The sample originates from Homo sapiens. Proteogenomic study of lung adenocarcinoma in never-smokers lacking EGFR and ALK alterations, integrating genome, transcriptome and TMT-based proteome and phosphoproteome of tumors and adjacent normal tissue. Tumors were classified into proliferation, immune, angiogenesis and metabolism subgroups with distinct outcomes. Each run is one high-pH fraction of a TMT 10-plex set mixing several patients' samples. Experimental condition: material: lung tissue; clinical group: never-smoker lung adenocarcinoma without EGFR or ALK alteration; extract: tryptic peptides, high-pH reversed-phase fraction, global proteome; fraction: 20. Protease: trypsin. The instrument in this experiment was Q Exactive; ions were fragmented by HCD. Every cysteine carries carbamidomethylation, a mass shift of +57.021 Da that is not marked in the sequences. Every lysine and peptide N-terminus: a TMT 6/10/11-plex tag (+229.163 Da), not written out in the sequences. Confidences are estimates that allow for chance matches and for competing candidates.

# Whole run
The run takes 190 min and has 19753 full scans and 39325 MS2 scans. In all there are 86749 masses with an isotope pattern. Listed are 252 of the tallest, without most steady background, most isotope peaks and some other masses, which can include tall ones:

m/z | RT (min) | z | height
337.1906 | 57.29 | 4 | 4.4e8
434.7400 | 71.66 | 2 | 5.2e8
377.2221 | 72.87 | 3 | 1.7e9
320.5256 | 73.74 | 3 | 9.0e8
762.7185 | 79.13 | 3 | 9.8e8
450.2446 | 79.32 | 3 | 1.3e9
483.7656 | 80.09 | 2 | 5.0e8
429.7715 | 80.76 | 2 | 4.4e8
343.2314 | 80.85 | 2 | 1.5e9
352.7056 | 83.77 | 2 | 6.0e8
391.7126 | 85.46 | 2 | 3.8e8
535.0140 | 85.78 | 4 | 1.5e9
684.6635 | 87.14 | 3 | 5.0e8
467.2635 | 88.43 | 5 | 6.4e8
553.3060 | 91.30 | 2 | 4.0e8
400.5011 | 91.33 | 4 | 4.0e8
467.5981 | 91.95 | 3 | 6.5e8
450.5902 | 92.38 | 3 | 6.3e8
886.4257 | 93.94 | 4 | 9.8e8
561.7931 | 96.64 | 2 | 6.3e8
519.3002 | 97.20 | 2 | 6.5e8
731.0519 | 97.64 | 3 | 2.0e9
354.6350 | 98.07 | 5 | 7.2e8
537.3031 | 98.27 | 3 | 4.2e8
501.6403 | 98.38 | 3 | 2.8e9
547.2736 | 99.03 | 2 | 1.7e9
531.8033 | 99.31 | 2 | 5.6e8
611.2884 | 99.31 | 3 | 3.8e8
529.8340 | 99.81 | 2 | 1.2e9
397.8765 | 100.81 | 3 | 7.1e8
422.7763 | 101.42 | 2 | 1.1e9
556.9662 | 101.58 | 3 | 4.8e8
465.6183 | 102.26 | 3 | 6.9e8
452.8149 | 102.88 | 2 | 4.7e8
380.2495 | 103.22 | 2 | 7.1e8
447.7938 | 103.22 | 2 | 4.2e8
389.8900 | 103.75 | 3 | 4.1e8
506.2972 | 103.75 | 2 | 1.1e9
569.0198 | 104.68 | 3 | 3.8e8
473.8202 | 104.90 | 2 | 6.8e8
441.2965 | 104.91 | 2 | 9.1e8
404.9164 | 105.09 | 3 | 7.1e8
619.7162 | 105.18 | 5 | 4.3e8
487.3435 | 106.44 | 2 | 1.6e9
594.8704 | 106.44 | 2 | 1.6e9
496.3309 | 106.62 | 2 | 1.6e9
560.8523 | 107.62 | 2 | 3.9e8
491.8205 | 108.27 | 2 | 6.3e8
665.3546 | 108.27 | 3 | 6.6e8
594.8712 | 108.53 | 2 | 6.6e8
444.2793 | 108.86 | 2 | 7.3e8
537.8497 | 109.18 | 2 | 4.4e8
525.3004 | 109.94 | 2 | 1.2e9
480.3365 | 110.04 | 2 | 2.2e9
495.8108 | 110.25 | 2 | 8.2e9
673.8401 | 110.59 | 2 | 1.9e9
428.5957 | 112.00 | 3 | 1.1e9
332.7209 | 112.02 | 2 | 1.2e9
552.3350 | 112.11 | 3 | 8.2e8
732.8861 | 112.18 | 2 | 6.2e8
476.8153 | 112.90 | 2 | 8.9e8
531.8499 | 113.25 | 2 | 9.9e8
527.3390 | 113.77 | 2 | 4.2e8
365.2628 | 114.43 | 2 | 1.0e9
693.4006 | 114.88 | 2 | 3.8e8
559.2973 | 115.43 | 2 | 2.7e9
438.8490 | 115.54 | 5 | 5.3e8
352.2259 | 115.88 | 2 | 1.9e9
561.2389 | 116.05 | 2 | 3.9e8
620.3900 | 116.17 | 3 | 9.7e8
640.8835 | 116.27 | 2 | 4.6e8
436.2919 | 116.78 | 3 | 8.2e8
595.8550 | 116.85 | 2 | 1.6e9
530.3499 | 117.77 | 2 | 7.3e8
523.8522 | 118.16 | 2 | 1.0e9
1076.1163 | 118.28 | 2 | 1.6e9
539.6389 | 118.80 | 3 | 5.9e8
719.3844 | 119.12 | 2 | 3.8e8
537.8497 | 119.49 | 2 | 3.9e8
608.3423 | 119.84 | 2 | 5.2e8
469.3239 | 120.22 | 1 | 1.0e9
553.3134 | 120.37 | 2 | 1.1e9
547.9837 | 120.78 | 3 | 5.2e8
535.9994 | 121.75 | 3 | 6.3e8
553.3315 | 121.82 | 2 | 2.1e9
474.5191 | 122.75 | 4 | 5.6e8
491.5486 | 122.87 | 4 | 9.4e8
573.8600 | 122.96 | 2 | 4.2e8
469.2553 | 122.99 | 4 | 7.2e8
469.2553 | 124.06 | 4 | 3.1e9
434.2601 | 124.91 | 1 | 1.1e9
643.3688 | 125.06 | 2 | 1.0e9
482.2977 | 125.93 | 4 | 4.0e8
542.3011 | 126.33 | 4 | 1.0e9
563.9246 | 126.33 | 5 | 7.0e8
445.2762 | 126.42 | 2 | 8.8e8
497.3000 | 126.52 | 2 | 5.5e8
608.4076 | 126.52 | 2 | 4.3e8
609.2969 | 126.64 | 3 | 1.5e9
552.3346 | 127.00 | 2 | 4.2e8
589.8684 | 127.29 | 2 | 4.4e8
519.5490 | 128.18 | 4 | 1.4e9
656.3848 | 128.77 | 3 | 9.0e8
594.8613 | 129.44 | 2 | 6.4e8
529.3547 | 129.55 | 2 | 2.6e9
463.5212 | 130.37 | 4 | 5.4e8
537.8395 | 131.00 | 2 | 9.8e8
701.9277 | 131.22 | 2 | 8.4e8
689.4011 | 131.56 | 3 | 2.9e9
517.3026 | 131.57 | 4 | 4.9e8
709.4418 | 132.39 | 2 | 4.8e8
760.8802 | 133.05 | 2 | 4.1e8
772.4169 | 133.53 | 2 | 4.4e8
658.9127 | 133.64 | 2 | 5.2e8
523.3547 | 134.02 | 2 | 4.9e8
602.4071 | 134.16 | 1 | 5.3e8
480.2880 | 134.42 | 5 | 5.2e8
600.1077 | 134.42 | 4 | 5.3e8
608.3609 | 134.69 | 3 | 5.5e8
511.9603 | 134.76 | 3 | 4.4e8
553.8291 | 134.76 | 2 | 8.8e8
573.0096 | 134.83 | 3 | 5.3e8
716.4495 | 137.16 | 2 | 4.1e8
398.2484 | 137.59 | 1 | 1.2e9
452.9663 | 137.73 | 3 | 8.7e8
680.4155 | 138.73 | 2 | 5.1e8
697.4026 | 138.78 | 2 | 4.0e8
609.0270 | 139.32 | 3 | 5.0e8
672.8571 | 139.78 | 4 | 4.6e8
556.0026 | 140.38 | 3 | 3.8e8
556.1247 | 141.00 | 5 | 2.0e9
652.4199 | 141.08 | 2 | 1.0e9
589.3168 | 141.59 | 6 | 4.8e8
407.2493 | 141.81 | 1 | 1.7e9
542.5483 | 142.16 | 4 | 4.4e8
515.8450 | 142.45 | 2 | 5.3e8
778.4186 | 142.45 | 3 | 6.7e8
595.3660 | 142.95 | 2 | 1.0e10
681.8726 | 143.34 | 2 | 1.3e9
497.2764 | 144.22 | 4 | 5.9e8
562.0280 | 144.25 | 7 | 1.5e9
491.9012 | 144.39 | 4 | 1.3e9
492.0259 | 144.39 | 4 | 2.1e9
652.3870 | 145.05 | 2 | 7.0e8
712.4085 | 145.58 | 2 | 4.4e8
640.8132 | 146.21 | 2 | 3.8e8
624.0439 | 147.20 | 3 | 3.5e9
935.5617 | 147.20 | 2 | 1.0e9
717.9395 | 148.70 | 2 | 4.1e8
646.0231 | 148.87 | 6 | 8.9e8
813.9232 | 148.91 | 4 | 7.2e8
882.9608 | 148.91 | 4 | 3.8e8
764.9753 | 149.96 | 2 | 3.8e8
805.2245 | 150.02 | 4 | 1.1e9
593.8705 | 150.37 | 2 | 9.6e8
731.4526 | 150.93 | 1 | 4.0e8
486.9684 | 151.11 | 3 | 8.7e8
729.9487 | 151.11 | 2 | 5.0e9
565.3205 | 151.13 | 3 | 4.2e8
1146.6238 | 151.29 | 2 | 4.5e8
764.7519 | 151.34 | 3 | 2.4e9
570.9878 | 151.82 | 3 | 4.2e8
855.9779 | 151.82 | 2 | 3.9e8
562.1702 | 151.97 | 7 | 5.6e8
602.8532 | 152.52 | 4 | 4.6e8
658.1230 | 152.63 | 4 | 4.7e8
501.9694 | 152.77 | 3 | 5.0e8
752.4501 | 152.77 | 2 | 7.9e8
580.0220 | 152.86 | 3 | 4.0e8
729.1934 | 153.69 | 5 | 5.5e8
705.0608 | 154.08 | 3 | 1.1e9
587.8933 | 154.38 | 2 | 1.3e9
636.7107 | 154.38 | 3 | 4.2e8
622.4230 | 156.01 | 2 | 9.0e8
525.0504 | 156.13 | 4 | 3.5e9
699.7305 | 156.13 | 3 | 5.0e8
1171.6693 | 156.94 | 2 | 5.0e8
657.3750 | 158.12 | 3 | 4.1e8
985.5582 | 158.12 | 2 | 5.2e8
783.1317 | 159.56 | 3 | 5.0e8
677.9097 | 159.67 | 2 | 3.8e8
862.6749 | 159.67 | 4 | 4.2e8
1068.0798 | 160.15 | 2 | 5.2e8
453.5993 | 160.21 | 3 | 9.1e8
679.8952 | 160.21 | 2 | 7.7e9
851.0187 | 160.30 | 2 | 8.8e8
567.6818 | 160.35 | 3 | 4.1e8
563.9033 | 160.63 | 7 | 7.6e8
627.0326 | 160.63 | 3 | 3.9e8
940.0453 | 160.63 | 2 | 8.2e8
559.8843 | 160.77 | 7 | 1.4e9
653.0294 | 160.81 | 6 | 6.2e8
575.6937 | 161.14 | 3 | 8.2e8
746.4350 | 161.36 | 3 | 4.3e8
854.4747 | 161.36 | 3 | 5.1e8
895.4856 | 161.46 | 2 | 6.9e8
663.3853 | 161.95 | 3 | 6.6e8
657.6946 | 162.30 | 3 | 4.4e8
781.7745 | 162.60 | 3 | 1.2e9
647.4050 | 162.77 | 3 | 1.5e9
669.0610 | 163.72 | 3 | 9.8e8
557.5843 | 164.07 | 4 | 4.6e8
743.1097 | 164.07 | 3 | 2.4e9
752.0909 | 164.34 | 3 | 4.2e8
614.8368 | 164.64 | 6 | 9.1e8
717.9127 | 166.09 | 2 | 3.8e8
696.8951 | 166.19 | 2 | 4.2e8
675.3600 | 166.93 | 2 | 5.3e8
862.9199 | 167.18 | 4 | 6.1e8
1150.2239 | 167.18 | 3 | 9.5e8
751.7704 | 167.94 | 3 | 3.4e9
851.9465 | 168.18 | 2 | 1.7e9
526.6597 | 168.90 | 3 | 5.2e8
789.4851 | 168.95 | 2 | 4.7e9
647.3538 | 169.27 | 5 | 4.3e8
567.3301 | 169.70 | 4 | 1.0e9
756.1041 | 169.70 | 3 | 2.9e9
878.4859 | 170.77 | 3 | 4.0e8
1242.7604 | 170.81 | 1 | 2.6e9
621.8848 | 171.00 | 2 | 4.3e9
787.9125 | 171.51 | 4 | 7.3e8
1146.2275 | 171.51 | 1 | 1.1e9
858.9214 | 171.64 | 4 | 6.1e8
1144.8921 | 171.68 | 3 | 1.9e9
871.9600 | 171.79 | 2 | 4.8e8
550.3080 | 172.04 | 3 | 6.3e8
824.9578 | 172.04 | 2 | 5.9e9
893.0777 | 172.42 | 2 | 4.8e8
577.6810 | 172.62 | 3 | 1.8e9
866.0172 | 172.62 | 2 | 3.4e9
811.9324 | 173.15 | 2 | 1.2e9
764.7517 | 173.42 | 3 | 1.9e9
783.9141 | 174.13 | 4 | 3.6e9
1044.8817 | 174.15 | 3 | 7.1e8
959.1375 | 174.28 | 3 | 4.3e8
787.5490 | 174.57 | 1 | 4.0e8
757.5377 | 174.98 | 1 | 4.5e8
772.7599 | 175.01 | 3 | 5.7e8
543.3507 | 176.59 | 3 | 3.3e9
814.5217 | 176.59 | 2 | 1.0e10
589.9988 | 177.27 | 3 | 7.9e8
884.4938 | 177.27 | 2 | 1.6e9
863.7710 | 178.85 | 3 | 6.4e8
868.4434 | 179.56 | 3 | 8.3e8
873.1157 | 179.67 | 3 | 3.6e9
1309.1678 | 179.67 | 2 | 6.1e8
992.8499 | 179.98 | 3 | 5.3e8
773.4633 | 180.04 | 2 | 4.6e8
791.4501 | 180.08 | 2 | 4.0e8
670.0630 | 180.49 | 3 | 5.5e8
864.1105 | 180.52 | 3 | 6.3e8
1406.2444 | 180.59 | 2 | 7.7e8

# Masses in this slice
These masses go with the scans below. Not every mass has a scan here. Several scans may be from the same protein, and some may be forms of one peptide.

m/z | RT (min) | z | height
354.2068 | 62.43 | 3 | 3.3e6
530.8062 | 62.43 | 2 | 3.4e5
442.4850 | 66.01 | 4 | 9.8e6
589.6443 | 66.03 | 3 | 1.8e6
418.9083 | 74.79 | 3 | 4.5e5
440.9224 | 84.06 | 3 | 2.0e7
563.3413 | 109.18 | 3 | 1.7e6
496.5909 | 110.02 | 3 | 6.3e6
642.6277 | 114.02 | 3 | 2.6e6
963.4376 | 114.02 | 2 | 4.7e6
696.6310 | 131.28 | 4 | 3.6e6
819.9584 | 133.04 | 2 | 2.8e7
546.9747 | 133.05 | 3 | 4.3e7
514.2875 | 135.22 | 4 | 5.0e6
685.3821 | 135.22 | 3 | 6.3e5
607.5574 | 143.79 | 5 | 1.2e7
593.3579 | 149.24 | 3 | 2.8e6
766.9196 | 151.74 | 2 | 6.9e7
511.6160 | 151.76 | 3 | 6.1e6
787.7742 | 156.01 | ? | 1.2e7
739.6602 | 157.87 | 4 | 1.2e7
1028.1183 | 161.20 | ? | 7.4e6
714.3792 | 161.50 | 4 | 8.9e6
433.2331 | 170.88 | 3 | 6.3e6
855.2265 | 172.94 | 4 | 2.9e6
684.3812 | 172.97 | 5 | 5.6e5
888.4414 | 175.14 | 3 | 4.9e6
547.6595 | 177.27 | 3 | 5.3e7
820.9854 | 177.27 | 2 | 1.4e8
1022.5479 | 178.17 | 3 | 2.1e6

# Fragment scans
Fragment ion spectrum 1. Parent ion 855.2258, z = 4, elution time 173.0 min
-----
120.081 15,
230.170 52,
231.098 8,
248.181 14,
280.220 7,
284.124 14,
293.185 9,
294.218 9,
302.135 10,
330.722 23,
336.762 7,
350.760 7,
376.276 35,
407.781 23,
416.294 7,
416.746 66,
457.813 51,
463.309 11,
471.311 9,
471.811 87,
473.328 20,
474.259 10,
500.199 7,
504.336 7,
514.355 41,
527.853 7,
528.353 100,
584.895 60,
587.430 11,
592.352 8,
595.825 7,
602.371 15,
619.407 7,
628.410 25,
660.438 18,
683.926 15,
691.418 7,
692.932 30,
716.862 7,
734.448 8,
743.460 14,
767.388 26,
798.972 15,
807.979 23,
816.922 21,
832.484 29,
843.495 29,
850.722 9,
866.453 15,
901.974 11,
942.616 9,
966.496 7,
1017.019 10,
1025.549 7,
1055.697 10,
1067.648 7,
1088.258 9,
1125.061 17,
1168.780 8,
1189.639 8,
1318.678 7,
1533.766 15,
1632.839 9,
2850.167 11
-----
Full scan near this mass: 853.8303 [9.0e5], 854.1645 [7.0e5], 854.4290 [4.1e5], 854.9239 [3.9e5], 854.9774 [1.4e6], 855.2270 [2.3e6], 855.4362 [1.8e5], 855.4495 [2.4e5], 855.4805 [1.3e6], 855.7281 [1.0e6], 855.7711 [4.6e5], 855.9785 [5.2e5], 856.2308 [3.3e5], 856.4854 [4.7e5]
Proposed peptides: {"KINQLISETEAVVTNELEDGDRQK picked at isotope +1": 0.99}
Ions assigned:
376.276 → y(1)
504.336 → y(2)
660.438 → y(3)
330.722 → y(3)^2
832.484 → y(5)
416.746 → y(5)^2
474.259 → y(6)^2
1189.639 → y(8)
1318.678 → y(9)
716.862 → y(10)^2
1533.766 → y(11)
767.388 → y(11)^2
1632.839 → y(12)
816.922 → y(12)^2
866.453 → y(13)^2
901.974 → y(14)^2
966.496 → y(15)^2
1017.019 → y(16)^2
1125.061 → y(18)^2
587.430 → b(1)
294.218 → b(1)^2
350.760 → b(2)^2
407.781 → b(3)^2
942.616 → b(4)
471.811 → b(4)^2
1055.697 → b(5)
528.353 → b(5)^2
1168.780 → b(6)
584.895 → b(6)^2
628.410 → b(7)^2
692.932 → b(8)^2
743.460 → b(9)^2
807.979 → b(10)^2
843.495 → b(11)^2
619.407 → b(7)-18^2
683.926 → b(8)-18^2
734.448 → b(9)-18^2
798.972 → b(10)-18^2
850.722 → prec-17^4
231.098 → internal ET
284.124 → internal TEA-18
302.135 → internal TEA
230.170 → whole tag

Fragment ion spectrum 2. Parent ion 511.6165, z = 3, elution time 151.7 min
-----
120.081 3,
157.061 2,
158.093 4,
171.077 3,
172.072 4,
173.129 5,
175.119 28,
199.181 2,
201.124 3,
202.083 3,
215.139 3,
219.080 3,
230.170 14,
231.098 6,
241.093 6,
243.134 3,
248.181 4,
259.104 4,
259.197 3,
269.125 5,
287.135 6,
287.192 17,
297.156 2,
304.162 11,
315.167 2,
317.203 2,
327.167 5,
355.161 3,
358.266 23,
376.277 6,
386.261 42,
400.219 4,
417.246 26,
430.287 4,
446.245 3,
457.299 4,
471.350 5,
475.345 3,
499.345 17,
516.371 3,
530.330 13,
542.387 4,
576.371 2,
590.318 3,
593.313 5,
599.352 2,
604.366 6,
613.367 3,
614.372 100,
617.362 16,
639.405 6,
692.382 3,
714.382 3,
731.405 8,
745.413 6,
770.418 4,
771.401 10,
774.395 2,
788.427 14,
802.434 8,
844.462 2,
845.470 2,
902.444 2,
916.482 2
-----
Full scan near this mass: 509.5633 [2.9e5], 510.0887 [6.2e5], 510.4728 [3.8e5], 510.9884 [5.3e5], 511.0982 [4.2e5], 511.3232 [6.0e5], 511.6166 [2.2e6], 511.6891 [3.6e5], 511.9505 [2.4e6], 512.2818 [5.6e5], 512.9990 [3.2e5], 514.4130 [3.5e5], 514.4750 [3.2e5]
Proposed peptides: {"GVIDMGNSLIER": 0.99}
Ions assigned:
175.119 → y(1)
304.162 → y(2)
417.246 → y(3)
530.330 → y(4)
617.362 → y(5)
731.405 → y(6)
788.427 → y(7)
287.192 → b(1)
386.261 → b(2)
499.345 → b(3)
614.372 → b(4)
745.413 → b(5)
802.434 → b(6)
916.482 → b(7)
158.093 → y(1)-17
287.135 → y(2)-17
400.219 → y(3)-17
599.352 → y(5)-18
714.382 → y(6)-17
770.418 → y(7)-18
771.401 → y(7)-17
902.444 → y(8)-17
259.197 → a(1)
358.266 → a(2)
471.350 → a(3)
172.072 → internal GN
173.129 → internal SL-28
201.124 → internal SL
202.083 → internal NS
215.139 → internal IE-28
241.093 → internal GNS-18
243.134 → internal IE
259.104 → internal GNS
297.156 → internal NSL-18
315.167 → internal NSL
230.170 → whole tag

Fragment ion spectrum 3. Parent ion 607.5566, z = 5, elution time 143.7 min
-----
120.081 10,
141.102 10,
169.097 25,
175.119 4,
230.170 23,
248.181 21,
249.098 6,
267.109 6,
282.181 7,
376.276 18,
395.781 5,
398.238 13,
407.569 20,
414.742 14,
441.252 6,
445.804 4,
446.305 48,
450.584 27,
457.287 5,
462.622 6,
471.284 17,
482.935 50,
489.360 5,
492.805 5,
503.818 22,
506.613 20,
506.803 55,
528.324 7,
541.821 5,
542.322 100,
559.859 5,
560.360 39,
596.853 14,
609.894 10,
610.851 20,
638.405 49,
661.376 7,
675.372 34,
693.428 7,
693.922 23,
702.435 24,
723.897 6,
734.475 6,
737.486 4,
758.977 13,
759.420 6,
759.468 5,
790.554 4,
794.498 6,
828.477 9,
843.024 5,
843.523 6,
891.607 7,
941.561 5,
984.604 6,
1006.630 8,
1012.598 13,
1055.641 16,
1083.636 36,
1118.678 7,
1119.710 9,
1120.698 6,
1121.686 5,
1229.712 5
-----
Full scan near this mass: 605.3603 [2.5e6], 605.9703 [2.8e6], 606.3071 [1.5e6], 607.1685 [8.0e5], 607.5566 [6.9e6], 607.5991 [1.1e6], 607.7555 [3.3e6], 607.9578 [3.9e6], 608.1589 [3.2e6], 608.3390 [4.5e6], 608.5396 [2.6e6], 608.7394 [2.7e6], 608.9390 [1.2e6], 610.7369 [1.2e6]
Proposed peptides: {"RLEAELAAHEPAIQGVLDTGKK": 0.99}
Ions assigned:
376.276 → y(1)
790.554 → y(3)
395.781 → y(3)^2
891.607 → y(4)
446.305 → y(4)^2
1006.630 → y(5)
503.818 → y(5)^2
1119.710 → y(6)
560.360 → y(6)^2
609.894 → y(7)^2
638.405 → y(8)^2
702.435 → y(9)^2
758.977 → y(10)^2
794.498 → y(11)^2
843.024 → y(12)^2
828.477 → b(5)
414.742 → b(5)^2
941.561 → b(6)
471.284 → b(6)^2
1012.598 → b(7)
506.803 → b(7)^2
1083.636 → b(8)
542.322 → b(8)^2
610.851 → b(9)^2
407.569 → b(9)^3
675.372 → b(10)^2
450.584 → b(10)^3
723.897 → b(11)^2
482.935 → b(11)^3
759.420 → b(12)^2
506.613 → b(12)^3
693.428 → y(9)-18^2
693.922 → y(9)-17^2
984.604 → a(7)
1055.641 → a(8)
141.102 → internal PA-28
169.097 → internal PA
249.098 → internal HE-18
267.109 → internal HE
282.181 → internal PAI
398.238 → internal IQGV
230.170 → whole tag
843.523 → y(12)^2 iso1

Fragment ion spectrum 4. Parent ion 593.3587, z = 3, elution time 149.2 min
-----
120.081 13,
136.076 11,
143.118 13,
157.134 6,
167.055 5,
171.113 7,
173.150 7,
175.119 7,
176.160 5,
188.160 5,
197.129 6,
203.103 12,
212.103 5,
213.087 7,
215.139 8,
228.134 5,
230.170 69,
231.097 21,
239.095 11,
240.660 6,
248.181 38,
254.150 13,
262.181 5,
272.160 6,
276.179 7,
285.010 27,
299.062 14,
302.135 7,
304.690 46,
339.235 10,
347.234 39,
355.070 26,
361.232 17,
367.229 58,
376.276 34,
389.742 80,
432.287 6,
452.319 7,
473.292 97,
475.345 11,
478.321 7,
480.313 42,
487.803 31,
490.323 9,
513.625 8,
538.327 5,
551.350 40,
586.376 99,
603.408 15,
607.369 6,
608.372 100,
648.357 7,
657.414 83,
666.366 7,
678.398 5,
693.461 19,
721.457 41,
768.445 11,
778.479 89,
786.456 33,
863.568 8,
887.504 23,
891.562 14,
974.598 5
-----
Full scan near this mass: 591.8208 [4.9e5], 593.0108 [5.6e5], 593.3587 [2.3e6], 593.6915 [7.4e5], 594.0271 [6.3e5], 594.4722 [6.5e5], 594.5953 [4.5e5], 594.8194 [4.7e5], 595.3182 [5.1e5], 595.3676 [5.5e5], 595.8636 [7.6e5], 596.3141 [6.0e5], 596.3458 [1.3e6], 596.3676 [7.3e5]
Proposed peptides: {"HLAGLGLTEAID(-h2o)K": 0.90}
Ions assigned:
376.276 → y(1)
473.292 → y(2)
586.376 → y(3)
657.414 → y(4)
786.456 → y(5)
887.504 → y(6)
367.229 → b(1)
480.313 → b(2)
240.660 → b(2)^2
551.350 → b(3)
276.179 → b(3)^2
608.372 → b(4)
304.690 → b(4)^2
721.457 → b(5)
361.232 → b(5)^2
778.479 → b(6)
389.742 → b(6)^2
891.562 → b(7)
768.445 → y(5)-18
974.598 → b(8)-18
487.803 → b(8)-18^2
339.235 → a(1)
452.319 → a(2)
693.461 → a(5)
863.568 → a(7)
143.118 → internal GL-28
171.113 → internal GL
197.129 → internal LT-18
203.103 → internal TE-28
213.087 → internal TE-18
215.139 → internal LT
228.134 → internal GLG
231.097 → internal TE
254.150 → internal GLT-18
272.160 → internal GLT
302.135 → internal TEA
230.170 → whole tag

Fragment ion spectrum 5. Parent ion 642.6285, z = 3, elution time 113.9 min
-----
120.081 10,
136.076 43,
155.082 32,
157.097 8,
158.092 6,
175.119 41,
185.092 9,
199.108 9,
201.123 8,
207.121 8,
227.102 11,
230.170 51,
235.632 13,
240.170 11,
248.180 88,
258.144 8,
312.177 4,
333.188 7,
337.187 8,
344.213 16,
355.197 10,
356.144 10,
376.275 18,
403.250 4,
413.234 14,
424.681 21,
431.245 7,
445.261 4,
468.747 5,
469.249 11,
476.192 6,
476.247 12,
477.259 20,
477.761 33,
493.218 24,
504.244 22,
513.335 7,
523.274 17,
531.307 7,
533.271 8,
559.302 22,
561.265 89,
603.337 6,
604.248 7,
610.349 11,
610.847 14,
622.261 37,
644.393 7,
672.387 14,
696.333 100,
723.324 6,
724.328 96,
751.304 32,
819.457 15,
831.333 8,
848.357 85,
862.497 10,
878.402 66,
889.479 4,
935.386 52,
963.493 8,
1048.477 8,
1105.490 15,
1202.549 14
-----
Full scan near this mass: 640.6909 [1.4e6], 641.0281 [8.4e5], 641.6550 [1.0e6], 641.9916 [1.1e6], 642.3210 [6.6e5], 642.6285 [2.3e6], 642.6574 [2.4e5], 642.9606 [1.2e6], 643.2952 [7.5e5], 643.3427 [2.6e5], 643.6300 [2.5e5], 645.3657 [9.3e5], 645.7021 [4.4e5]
Proposed peptides: {"NCGYPGISPEECASR": 0.99}
Ions assigned:
175.119 → y(1)
333.188 → y(3)
493.218 → y(4)
622.261 → y(5)
751.304 → y(6)
848.357 → y(7)
424.681 → y(7)^2
935.386 → y(8)
1048.477 → y(9)
1105.490 → y(10)
1202.549 → y(11)
344.213 → b(1)
504.244 → b(2)
561.265 → b(3)
724.328 → b(4)
878.402 → b(6)
158.092 → y(1)-17
476.192 → y(4)-17
604.248 → y(5)-18
831.333 → y(7)-17
476.247 → a(2)
533.271 → a(3)
696.333 → a(4)
155.082 → internal PG
157.097 → internal SP-28
185.092 → internal SP
199.108 → internal PE-28
201.123 → internal IS
227.102 → internal PE
258.144 → internal GIS
355.197 → internal PGIS
356.144 → internal PEE
136.076 → imm. Y
230.170 → whole tag

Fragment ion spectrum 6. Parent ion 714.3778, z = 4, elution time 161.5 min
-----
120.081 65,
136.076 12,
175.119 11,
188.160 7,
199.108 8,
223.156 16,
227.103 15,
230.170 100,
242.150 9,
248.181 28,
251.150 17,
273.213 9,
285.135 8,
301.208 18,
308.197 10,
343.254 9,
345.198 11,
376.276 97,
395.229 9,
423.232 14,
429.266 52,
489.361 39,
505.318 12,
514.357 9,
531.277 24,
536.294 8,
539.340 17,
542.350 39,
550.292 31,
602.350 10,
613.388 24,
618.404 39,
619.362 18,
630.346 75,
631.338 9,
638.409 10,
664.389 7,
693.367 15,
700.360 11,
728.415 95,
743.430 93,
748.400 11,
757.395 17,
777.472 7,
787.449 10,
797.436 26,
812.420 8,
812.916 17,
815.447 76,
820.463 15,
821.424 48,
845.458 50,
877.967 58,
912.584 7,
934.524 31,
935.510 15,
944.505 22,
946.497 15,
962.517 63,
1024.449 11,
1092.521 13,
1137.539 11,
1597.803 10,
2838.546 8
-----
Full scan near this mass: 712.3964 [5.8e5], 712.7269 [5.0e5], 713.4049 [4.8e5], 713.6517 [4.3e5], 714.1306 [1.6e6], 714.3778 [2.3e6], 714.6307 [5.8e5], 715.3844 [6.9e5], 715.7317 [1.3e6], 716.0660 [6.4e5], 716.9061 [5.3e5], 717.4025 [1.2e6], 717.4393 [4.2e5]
Proposed peptides: {"AQLADSFHLQQFFRDSDELK picked at isotope +1": 0.99}
Ions assigned:
376.276 → y(1)
489.361 → y(2)
618.404 → y(3)
820.463 → y(5)
693.367 → y(9)^2
757.395 → y(10)^2
821.424 → y(11)^2
877.967 → y(12)^2
946.497 → y(13)^2
631.338 → y(13)^3
301.208 → b(1)
429.266 → b(2)
542.350 → b(3)
613.388 → b(4)
728.415 → b(5)
815.447 → b(6)
962.517 → b(7)
550.292 → b(8)^2
812.420 → y(11)-18^2
812.916 → y(11)-17^2
797.436 → b(6)-18
944.505 → b(7)-18
273.213 → a(1)
514.357 → a(3)
787.449 → a(6)
934.524 → a(7)
223.156 → internal HL-28
242.150 → internal QL
251.150 → internal HL
285.135 → internal FH
120.081 → imm. F
230.170 → whole tag

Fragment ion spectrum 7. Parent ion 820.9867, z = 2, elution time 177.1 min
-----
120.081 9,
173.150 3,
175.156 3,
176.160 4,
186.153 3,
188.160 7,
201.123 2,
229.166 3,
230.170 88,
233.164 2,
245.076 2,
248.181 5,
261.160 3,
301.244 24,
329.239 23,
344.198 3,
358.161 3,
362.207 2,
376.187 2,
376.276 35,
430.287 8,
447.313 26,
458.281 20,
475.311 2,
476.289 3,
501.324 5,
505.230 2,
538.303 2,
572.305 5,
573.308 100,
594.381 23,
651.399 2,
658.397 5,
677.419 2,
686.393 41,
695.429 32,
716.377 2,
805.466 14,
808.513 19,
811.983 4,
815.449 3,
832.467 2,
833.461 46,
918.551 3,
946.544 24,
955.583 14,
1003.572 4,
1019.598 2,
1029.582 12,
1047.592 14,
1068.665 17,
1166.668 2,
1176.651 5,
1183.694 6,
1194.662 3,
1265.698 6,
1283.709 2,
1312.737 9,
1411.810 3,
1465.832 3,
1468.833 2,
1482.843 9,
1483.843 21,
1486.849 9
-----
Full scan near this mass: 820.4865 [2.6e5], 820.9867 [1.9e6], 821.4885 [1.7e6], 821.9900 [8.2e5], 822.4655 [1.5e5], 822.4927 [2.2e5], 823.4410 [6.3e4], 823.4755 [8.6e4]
Proposed peptides: {"VEDLFLTFAK": 0.99}
Ions assigned:
376.276 → y(1)
447.313 → y(2)
594.381 → y(3)
695.429 → y(4)
808.513 → y(5)
955.583 → y(6)
1068.665 → y(7)
1183.694 → y(8)
1312.737 → y(9)
329.239 → b(1)
458.281 → b(2)
573.308 → b(3)
686.393 → b(4)
833.461 → b(5)
946.544 → b(6)
1047.592 → b(7)
1194.662 → b(8)
1265.698 → b(9)
677.419 → y(4)-18
1166.668 → y(8)-17
815.449 → b(5)-18
1029.582 → b(7)-18
1176.651 → b(8)-18
301.244 → a(1)
430.287 → a(2)
658.397 → a(4)
805.466 → a(5)
918.551 → a(6)
1019.598 → a(7)
811.983 → prec-18^2
233.164 → internal LF-28
245.076 → internal ED
261.160 → internal LF
344.198 → internal FLT-18
358.161 → internal EDL
362.207 → internal FLT
376.187 → internal DLF
505.230 → internal EDLF
120.081 → imm. F
230.170 → whole tag

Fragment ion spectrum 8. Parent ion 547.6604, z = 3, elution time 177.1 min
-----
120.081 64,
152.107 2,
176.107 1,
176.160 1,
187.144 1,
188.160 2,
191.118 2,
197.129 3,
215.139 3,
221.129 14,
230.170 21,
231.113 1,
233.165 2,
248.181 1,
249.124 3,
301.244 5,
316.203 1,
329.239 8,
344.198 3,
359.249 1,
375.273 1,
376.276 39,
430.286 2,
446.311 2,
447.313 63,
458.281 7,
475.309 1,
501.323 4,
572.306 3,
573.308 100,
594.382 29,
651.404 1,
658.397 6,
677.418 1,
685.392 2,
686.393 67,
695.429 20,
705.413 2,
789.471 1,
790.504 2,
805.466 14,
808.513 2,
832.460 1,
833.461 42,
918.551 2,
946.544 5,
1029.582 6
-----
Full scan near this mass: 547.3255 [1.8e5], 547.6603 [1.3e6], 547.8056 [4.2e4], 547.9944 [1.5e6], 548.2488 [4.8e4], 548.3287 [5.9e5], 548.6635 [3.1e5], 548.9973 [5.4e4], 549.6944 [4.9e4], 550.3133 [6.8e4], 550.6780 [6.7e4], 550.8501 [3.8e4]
Same neutral mass as scan 7, in a different charge state and at about the same time. The peaks in common include scan 7's b(4), b(5), b(6), y(1), y(2), y(3), y(4) and y(5).
Proposed peptides: {"VEDLFLTFAK": 0.99}
Ions assigned:
376.276 → y(1)
447.313 → y(2)
594.382 → y(3)
695.429 → y(4)
808.513 → y(5)
329.239 → b(1)
458.281 → b(2)
573.308 → b(3)
686.393 → b(4)
833.461 → b(5)
946.544 → b(6)
359.249 → y(1)-17
677.418 → y(4)-18
790.504 → y(5)-18
1029.582 → b(7)-18
301.244 → a(1)
430.286 → a(2)
658.397 → a(4)
805.466 → a(5)
918.551 → a(6)
187.144 → internal LT-28
197.129 → internal LT-18
215.139 → internal LT
221.129 → internal TF-28
231.113 → internal TF-18
249.124 → internal TF
120.081 → imm. F
230.170 → whole tag

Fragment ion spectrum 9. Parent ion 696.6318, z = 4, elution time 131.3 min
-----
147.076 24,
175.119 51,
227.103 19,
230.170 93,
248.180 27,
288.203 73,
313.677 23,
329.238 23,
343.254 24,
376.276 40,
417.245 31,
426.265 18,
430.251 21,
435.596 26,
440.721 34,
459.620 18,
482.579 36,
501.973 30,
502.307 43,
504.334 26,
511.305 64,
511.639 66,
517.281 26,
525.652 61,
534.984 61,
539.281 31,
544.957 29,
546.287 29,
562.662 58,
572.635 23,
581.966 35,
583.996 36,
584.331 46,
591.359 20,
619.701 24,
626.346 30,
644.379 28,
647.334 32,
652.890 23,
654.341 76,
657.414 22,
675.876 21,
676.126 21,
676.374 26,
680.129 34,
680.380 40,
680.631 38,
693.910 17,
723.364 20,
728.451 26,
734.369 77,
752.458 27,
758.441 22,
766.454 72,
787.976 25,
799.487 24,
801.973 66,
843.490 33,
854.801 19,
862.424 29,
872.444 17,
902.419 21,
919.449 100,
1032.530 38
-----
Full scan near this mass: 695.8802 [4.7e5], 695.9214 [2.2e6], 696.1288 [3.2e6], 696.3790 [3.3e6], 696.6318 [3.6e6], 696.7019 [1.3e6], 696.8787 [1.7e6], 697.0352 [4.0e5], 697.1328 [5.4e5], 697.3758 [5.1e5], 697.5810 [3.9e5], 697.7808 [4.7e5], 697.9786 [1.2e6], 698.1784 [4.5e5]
Proposed peptides: unidentified

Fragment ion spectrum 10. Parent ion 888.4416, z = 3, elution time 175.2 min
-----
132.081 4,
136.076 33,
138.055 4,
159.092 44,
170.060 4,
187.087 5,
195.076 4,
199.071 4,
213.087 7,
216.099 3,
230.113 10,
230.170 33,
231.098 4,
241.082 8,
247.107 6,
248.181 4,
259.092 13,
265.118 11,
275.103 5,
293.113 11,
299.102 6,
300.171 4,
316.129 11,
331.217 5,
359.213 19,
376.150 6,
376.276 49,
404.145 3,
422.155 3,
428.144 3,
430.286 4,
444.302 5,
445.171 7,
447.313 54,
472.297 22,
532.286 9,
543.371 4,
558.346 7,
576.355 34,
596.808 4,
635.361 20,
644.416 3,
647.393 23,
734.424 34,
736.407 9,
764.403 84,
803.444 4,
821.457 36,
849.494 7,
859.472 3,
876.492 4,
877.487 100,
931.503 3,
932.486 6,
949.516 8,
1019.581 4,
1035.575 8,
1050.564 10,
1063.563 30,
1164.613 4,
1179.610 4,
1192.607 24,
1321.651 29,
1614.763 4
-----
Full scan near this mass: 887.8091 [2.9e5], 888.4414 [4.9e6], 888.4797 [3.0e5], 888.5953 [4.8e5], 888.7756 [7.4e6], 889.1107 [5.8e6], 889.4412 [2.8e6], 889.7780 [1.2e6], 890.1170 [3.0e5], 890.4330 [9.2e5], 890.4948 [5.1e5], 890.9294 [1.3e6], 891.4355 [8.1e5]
Proposed peptides: {"ELYELWEEYETQSSAEAK": 0.99}
Ions assigned:
376.276 → y(1)
447.313 → y(2)
576.355 → y(3)
647.393 → y(4)
734.424 → y(5)
821.457 → y(6)
949.516 → y(7)
1050.564 → y(8)
1179.610 → y(9)
359.213 → b(1)
472.297 → b(2)
635.361 → b(3)
764.403 → b(4)
877.487 → b(5)
1063.563 → b(6)
1192.607 → b(7)
1321.651 → b(8)
430.286 → y(2)-17
558.346 → y(3)-18
803.444 → y(6)-18
931.503 → y(7)-18
932.486 → y(7)-17
859.472 → b(5)-18
331.217 → a(1)
444.302 → a(2)
736.407 → a(4)
849.494 → a(5)
1035.575 → a(6)
1164.613 → a(7)
213.087 → internal ET-18
216.099 → internal QS
230.113 → internal TQ
231.098 → internal ET
241.082 → internal EE-18
259.092 → internal EE
265.118 → internal YE-28
275.103 → internal YE-18
293.113 → internal YE
300.171 → internal LW
316.129 → internal WE
404.145 → internal EEY-18
422.155 → internal EEY
445.171 → internal WEE
136.076 → imm. Y
159.092 → imm. W
230.170 → whole tag

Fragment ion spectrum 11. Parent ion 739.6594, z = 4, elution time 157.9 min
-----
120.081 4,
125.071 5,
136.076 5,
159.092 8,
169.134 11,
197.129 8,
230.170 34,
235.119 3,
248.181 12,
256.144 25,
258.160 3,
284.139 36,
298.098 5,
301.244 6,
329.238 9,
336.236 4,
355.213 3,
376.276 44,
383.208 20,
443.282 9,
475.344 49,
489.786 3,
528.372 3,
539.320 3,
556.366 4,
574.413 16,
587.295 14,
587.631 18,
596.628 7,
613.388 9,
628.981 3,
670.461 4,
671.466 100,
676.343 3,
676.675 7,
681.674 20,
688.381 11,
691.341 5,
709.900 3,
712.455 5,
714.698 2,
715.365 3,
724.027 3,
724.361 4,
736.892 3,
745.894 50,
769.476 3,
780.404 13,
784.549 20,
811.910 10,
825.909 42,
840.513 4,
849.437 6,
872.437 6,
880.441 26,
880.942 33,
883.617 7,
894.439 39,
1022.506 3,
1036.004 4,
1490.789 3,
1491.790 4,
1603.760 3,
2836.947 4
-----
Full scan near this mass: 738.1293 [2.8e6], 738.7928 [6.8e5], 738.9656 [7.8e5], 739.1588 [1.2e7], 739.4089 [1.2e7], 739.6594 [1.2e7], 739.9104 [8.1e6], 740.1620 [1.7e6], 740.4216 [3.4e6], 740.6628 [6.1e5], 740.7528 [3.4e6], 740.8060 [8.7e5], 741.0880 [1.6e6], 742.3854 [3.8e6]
Proposed peptides: {"VNLGVGAYRTDDCHPWVLPVVK picked at isotope +2": 0.99}
Ions assigned:
376.276 → y(1)
475.344 → y(2)
574.413 → y(3)
671.466 → y(4)
336.236 → y(4)^2
784.549 → y(5)
883.617 → y(6)
329.238 → b(1)
443.282 → b(2)
556.366 → b(3)
613.388 → b(4)
712.455 → b(5)
769.476 → b(6)
840.513 → b(7)
688.381 → b(11)^2
1490.789 → b(12)
745.894 → b(12)^2
825.909 → b(13)^2
894.439 → b(14)^2
596.628 → b(14)^3
628.981 → b(15)^3
1036.004 → b(16)^2
724.027 → b(17)^3
736.892 → b(12)-18^2
301.244 → a(1)
528.372 → a(3)
169.134 → internal PV-28
197.129 → internal PV
235.119 → internal HP
256.144 → internal PW-28
284.139 → internal PW
298.098 → internal CH
383.208 → internal PWV
136.076 → imm. Y
159.092 → imm. W
230.170 → whole tag
724.361 → b(17)^3 iso1
1491.790 → b(12) iso1

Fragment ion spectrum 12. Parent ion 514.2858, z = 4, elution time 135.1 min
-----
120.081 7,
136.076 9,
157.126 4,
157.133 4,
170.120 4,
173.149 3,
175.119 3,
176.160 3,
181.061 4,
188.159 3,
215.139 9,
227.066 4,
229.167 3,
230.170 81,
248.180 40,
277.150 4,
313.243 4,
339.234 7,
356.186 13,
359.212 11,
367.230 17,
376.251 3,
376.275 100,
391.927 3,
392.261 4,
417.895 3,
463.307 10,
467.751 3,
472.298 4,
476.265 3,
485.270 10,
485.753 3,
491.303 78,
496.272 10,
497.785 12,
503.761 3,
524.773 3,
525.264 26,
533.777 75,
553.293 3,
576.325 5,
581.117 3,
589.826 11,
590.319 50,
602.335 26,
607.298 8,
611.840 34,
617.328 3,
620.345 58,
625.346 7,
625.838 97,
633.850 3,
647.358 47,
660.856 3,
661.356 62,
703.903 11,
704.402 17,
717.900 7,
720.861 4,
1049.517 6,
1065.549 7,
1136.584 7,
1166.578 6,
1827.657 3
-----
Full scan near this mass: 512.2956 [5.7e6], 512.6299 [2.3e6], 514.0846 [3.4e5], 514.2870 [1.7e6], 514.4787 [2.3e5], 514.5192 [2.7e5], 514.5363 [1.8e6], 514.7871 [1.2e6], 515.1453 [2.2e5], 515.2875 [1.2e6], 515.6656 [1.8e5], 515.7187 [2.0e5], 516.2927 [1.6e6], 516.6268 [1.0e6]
Proposed peptides: {"HEGLERDLAALEDK": 0.99}
Ions assigned:
376.275 → y(1)
491.303 → y(2)
620.345 → y(3)
367.230 → b(1)
496.272 → b(2)
553.293 → b(3)
277.150 → b(3)^2
476.265 → b(6)^2
533.777 → b(7)^2
356.186 → b(7)^3
590.319 → b(8)^2
625.838 → b(9)^2
661.356 → b(10)^2
717.900 → b(11)^2
602.335 → y(3)-18
467.751 → b(6)-17^2
1049.517 → b(7)-17
524.773 → b(7)-18^2
525.264 → b(7)-17^2
617.328 → b(9)-17^2
339.234 → a(1)
230.170 → whole tag

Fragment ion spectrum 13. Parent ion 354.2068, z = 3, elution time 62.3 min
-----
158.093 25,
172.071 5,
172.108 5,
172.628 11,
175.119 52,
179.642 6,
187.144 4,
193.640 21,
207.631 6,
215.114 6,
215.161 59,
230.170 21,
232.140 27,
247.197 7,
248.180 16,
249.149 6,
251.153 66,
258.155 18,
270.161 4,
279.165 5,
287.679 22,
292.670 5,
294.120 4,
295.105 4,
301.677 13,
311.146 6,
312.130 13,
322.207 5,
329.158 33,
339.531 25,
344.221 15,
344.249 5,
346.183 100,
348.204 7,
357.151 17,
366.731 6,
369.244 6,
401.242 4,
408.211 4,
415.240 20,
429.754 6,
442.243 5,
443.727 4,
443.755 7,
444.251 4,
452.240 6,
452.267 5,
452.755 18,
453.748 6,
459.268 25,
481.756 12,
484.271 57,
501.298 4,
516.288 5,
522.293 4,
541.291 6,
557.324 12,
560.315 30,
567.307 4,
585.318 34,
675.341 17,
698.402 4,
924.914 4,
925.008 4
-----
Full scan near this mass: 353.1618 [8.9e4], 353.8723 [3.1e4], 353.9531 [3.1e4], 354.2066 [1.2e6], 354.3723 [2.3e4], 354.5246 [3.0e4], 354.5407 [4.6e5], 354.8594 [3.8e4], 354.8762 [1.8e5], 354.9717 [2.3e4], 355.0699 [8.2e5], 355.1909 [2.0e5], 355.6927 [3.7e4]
Proposed peptides: {"RDTINGR": 0.99}
Ions assigned:
175.119 → y(1)
232.140 → y(2)
346.183 → y(3)
459.268 → y(4)
560.315 → y(5)
675.341 → y(6)
193.640 → b(1)^2
501.298 → b(2)
251.153 → b(2)^2
301.677 → b(3)^2
415.240 → b(5)^2
443.755 → b(6)^2
158.093 → y(1)-17
215.114 → y(2)-17
329.158 → y(3)-17
442.243 → y(4)-17
484.271 → b(2)-17
585.318 → b(3)-17
292.670 → b(3)-18^2
698.402 → b(4)-17
348.204 → prec-18^3
172.071 → internal NG
230.170 → whole tag

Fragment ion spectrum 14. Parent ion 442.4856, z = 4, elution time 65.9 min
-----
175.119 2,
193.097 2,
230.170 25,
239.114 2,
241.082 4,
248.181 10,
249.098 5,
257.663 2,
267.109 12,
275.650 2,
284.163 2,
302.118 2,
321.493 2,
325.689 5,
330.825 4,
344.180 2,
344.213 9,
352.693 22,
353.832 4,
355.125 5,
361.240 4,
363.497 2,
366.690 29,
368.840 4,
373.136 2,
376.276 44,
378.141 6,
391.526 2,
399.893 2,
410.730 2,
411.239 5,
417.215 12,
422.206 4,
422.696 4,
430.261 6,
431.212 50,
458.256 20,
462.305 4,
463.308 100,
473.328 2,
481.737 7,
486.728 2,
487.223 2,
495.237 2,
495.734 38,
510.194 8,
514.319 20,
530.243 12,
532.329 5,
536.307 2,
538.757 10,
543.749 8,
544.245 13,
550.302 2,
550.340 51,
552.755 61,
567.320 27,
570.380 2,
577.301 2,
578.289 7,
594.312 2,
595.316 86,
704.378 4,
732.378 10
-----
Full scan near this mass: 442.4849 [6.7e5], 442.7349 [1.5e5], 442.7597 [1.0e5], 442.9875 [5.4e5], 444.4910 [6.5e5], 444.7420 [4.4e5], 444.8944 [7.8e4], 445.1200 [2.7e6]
Proposed peptides: {"NNHHEENISSK": 0.99}
Ions assigned:
376.276 → y(1)
463.308 → y(2)
550.340 → y(3)
344.213 → b(1)
458.256 → b(2)
595.316 → b(3)
732.378 → b(4)
366.690 → b(4)^2
431.212 → b(5)^2
495.734 → b(6)^2
330.825 → b(6)^3
552.755 → b(7)^2
368.840 → b(7)^3
532.329 → y(3)-18
577.301 → b(3)-18
578.289 → b(3)-17
422.206 → b(5)-18^2
422.696 → b(5)-17^2
486.728 → b(6)-18^2
487.223 → b(6)-17^2
543.749 → b(7)-18^2
544.245 → b(7)-17^2
430.261 → a(2)
567.320 → a(3)
704.378 → a(4)
239.114 → internal HE-28
249.098 → internal HE-18
267.109 → internal HE
355.125 → internal EEN-18
373.136 → internal EEN
510.194 → internal HEEN
230.170 → whole tag

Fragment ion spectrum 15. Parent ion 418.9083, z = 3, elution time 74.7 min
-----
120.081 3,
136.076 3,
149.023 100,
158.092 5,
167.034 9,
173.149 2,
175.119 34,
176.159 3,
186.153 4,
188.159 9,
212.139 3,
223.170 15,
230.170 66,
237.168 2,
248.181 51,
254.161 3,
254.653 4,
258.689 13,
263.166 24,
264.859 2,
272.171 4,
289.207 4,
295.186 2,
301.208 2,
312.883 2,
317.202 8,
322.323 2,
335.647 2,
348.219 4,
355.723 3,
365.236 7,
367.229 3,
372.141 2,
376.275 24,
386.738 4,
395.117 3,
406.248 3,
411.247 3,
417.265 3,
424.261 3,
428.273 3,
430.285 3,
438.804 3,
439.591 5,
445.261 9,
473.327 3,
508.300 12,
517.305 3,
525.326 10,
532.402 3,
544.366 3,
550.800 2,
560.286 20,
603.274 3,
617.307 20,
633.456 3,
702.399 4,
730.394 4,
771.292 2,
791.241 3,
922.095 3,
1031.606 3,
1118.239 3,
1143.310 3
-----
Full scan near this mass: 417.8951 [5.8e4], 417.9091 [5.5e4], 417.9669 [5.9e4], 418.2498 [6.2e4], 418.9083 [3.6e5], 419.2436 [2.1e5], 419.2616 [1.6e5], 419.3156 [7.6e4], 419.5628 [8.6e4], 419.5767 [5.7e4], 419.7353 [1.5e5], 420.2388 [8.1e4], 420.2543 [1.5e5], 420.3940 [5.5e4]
Proposed peptides: {"SQDGLPPRR": 0.99}
Ions assigned:
175.119 → y(1)
428.273 → y(3)
525.326 → y(4)
263.166 → y(4)^2
348.219 → y(6)^2
317.202 → b(1)
445.261 → b(2)
560.286 → b(3)
617.307 → b(4)
730.394 → b(5)
158.092 → y(1)-17
411.247 → y(3)-17
508.300 → y(4)-17
254.653 → y(4)-17^2
289.207 → a(1)
417.265 → a(2)
702.399 → a(5)
230.170 → whole tag

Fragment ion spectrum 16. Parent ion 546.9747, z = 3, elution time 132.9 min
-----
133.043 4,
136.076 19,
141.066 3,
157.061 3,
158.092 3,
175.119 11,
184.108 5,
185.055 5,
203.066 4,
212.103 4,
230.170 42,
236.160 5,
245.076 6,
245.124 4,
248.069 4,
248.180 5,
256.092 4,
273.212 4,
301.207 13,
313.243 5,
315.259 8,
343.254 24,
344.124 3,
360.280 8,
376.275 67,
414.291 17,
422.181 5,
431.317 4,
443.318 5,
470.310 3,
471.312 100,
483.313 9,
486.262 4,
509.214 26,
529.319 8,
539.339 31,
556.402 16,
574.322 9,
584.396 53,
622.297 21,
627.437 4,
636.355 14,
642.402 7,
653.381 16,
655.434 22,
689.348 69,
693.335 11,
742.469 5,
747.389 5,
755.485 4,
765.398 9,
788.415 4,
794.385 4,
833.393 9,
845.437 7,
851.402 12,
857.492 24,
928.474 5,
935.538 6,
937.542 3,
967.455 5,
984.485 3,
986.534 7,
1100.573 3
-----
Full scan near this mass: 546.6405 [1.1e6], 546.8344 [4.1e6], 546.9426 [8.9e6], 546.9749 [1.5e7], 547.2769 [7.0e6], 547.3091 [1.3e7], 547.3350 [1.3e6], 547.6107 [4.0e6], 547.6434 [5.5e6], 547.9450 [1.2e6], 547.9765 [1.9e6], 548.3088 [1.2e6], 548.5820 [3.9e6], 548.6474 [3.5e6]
Proposed peptides: {"LQIASDENYK": 0.99}
Ions assigned:
376.275 → y(1)
539.339 → y(2)
653.381 → y(3)
984.485 → y(6)
343.254 → b(1)
471.312 → b(2)
584.396 → b(3)
655.434 → b(4)
742.469 → b(5)
857.492 → b(6)
986.534 → b(7)
1100.573 → b(8)
636.355 → y(3)-17
765.398 → y(4)-17
967.455 → y(6)-17
315.259 → a(1)
443.318 → a(2)
556.402 → a(3)
627.437 → a(4)
185.055 → internal SD-18
203.066 → internal SD
245.076 → internal DE
136.076 → imm. Y
230.170 → whole tag
Probable second peptide in the scan: ALCDVGTAISCSR [z=3] - y(1) 175.119, b(2) 414.291, y(3) 422.181, y(4) 509.214, b(3) 574.322, y(5) 622.297, b(4) 689.348, y(6) 693.335, b(5) 788.415, y(7) 794.385, b(6) 845.437, y(8) 851.402

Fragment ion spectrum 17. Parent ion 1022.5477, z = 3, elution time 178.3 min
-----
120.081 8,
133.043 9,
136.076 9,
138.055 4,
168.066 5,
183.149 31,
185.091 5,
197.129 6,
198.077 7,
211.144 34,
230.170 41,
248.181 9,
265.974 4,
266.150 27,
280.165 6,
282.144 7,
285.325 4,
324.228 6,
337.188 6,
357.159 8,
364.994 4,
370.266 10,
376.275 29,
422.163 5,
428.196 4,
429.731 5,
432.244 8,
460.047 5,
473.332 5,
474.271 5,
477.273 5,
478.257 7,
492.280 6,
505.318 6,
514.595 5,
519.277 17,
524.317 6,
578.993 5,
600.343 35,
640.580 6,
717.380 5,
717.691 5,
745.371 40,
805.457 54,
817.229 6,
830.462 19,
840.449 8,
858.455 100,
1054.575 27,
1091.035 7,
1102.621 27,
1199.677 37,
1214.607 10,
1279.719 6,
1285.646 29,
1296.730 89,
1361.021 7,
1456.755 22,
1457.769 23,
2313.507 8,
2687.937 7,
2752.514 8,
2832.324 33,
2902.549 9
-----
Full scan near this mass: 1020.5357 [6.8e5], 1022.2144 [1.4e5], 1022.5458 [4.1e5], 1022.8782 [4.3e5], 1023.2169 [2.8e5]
Proposed peptides: none found

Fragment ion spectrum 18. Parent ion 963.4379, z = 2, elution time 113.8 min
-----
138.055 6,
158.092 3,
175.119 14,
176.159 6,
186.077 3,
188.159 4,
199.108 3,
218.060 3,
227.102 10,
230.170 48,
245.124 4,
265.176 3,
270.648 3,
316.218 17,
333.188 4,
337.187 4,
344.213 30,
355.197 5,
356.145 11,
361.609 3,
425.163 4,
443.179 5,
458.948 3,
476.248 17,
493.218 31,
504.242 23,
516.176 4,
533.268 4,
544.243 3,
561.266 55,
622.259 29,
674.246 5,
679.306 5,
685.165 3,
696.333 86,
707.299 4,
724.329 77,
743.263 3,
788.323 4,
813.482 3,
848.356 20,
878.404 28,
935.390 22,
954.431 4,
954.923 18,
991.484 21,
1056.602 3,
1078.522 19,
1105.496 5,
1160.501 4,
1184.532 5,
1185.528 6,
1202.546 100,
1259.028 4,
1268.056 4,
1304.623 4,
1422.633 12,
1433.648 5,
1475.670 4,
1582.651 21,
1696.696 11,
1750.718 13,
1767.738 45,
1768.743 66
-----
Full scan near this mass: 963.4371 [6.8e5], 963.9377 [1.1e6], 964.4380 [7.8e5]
The same neutral mass as scan 5, at another charge and at about the same time. Recurring here: that scan's y(1), y(3), y(4), y(5), y(7), y(8), y(10) and y(11).
Proposed peptides: {"NCGYPGISPEECASR": 0.99}
Ions assigned:
175.119 → y(1)
333.188 → y(3)
493.218 → y(4)
622.259 → y(5)
848.356 → y(7)
935.390 → y(8)
1105.496 → y(10)
1202.546 → y(11)
1422.633 → y(13)
1582.651 → y(14)
344.213 → b(1)
504.242 → b(2)
561.266 → b(3)
724.329 → b(4)
878.404 → b(6)
991.484 → b(7)
1078.522 → b(8)
1304.623 → b(10)
1433.648 → b(11)
158.092 → y(1)-17
245.124 → y(2)-17
1184.532 → y(11)-18
1185.528 → y(11)-17
544.243 → b(3)-17
707.299 → b(4)-17
316.218 → a(1)
476.248 → a(2)
533.268 → a(3)
696.333 → a(4)
954.431 → prec-18^2
954.923 → prec-17^2
199.108 → internal PE-28
218.060 → internal CG
227.102 → internal PE
355.197 → internal PGIS
356.145 → internal PEE
443.179 → internal SPEE
516.176 → internal PEEC
674.246 → internal PEECAS
230.170 → whole tag

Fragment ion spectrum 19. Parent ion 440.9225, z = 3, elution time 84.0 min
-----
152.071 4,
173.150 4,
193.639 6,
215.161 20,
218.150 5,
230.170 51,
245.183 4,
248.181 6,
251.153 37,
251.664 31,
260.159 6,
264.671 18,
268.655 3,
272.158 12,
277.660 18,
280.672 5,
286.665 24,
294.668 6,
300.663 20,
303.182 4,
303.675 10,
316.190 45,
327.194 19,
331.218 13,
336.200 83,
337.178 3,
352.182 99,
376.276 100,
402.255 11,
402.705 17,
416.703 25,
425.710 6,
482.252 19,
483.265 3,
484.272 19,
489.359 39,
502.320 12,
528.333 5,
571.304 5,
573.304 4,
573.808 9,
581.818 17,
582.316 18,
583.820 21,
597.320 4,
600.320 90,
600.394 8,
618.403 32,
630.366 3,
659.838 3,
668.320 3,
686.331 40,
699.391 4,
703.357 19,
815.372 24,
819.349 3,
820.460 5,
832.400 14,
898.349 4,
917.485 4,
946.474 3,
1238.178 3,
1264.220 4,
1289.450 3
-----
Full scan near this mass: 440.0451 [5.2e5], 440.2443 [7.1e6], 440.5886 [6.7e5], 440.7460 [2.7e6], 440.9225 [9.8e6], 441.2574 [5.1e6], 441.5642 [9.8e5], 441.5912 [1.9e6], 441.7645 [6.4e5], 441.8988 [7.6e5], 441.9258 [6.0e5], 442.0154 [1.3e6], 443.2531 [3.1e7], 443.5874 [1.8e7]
Proposed peptides: {"RDSDELK": 0.98}
Ions assigned:
376.276 → y(1)
489.359 → y(2)
245.183 → y(2)^2
618.403 → y(3)
820.460 → y(5)
193.639 → b(1)^2
251.153 → b(2)^2
294.668 → b(3)^2
703.357 → b(4)
352.182 → b(4)^2
832.400 → b(5)
416.703 → b(5)^2
600.394 → y(3)-18
917.485 → y(6)-18
484.272 → b(2)-17
571.304 → b(3)-17
686.331 → b(4)-17
815.372 → b(5)-17
230.170 → whole tag

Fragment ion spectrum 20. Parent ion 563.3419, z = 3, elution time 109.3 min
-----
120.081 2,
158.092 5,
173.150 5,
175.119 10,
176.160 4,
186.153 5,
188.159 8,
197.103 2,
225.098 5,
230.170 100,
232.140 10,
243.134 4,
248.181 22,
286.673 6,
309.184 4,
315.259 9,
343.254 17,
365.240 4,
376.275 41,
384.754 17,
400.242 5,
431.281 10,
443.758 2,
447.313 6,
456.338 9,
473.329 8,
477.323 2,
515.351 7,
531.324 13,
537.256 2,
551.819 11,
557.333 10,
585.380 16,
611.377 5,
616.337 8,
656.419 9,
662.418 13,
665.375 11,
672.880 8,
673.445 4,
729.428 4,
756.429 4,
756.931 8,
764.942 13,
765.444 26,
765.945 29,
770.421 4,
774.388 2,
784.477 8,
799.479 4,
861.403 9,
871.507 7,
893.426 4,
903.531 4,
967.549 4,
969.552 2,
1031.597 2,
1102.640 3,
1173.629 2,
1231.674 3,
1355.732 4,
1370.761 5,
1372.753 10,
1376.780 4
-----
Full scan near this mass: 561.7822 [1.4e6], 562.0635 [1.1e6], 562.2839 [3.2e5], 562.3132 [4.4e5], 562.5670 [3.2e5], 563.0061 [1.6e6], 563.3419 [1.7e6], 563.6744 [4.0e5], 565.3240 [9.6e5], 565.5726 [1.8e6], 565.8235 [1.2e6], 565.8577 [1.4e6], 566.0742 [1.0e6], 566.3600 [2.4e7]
Proposed peptides: {"LLEAQSHFRK picked at isotope +1": 0.99}
Ions assigned:
376.275 → y(1)
903.531 → y(5)
1031.597 → y(6)
1102.640 → y(7)
551.819 → y(7)^2
1231.674 → y(8)
616.337 → y(8)^2
672.880 → y(9)^2
343.254 → b(1)
456.338 → b(2)
585.380 → b(3)
656.419 → b(4)
784.477 → b(5)
871.507 → b(6)
515.351 → y(2)-17
662.418 → y(3)-17
799.479 → y(4)-17
400.242 → y(4)-17^2
443.758 → y(5)-17^2
315.259 → a(1)
557.333 → prec-17^3
120.081 → imm. F
230.170 → whole tag

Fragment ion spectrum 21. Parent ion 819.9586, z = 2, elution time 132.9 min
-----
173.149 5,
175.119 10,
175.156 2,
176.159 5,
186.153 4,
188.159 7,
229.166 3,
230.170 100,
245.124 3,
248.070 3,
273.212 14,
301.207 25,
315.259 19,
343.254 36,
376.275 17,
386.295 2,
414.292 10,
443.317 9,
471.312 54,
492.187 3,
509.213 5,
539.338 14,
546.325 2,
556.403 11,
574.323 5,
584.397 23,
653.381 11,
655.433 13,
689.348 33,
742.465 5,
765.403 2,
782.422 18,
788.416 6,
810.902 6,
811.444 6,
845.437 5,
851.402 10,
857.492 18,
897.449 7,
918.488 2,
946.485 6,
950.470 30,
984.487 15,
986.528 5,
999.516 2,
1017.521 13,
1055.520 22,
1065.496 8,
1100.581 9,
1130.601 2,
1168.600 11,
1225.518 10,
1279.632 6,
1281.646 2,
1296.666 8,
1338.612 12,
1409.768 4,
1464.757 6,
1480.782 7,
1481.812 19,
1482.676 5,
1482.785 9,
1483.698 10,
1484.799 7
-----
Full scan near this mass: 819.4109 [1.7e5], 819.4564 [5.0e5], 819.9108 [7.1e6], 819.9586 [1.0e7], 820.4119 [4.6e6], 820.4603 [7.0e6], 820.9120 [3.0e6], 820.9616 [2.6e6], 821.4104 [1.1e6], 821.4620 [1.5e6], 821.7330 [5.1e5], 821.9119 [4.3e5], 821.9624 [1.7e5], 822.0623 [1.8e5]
The same neutral mass as scan 16, at another charge and at about the same time. Shared peaks include scan 16's b(5), b(6), b(7), b(8), y(1), y(2), y(3) and y(6).
Proposed peptides: {"LQIASDENYK": 0.99}
Ions assigned:
376.275 → y(1)
539.338 → y(2)
653.381 → y(3)
782.422 → y(4)
897.449 → y(5)
984.487 → y(6)
1055.520 → y(7)
1168.600 → y(8)
1296.666 → y(9)
343.254 → b(1)
471.312 → b(2)
584.397 → b(3)
655.433 → b(4)
742.465 → b(5)
857.492 → b(6)
986.528 → b(7)
1100.581 → b(8)
765.403 → y(4)-17
1279.632 → y(9)-17
315.259 → a(1)
443.317 → a(2)
556.403 → a(3)
811.444 → prec-17^2
230.170 → whole tag

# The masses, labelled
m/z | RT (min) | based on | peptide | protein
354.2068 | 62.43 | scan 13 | RDTINGR | SPTAN1
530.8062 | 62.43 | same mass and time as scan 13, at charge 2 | RDTINGR | SPTAN1
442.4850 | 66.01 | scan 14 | NNHHEENISSK | SPTAN1
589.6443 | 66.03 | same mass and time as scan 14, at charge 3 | NNHHEENISSK | SPTAN1
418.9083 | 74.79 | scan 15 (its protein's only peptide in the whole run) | SQDGLPPRR | ACOT9 (rests on one peptide)
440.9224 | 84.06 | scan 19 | RDSDELK | SPTAN1 (or a close relative)
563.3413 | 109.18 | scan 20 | LLEAQSHFRK picked at isotope +1 | SPTAN1
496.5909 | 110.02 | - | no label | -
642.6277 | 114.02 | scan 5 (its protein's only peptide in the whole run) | NCGYPGISPEECASR | TFF2 (rests on one peptide)
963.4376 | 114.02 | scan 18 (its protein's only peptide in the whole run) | NCGYPGISPEECASR | TFF2 (rests on one peptide)
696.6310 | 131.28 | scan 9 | no label | -
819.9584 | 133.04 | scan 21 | LQIASDENYK | SPTAN1
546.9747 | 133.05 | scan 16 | LQIASDENYK | SPTAN1
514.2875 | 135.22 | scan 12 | HEGLERDLAALEDK | SPTAN1
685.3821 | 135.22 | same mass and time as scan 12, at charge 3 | HEGLERDLAALEDK | SPTAN1
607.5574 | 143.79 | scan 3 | RLEAELAAHEPAIQGVLDTGKK | SPTAN1
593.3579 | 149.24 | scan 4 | HLAGLGLTEAID(-h2o)K | SERPINH1
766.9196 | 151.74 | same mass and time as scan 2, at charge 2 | GVIDMGNSLIER | SPTAN1
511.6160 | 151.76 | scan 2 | GVIDMGNSLIER | SPTAN1
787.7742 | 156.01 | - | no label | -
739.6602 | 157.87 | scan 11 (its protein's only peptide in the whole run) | VNLGVGAYRTDDCHPWVLPVVK picked at isotope +2 | GOT1 (rests on one peptide)
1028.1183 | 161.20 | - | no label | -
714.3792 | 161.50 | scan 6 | AQLADSFHLQQFFRDSDELK picked at isotope +1 | SPTAN1
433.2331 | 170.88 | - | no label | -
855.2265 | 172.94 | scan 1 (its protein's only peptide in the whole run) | KINQLISETEAVVTNELEDGDRQK picked at isotope +1 | XPR1 (rests on one peptide)
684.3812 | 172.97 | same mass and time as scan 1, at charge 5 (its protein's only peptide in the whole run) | KINQLISETEAVVTNELEDGDRQK picked at isotope +1 | XPR1 (rests on one peptide)
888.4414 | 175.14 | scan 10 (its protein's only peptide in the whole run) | ELYELWEEYETQSSAEAK | HDDC2 (rests on one peptide)
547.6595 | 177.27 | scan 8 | VEDLFLTFAK | SPTAN1
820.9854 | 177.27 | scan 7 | VEDLFLTFAK | SPTAN1
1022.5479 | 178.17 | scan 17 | no label | -

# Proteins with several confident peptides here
- Scans 2, 3, 6, 7, 8, 12, 13, 14, 16, 19, 20 and 21: 10 peptides of Spectrin alpha chain, non-erythrocytic 1 (SPTAN1, Q13813). These scans cover residues 64-73, 297-310, 567-586, 1608-1619, 1739-1745, 1808-1829, 1940-1950 and 2079-2098 of its 2472 residues. 1 of the peptides could also come from a close relative.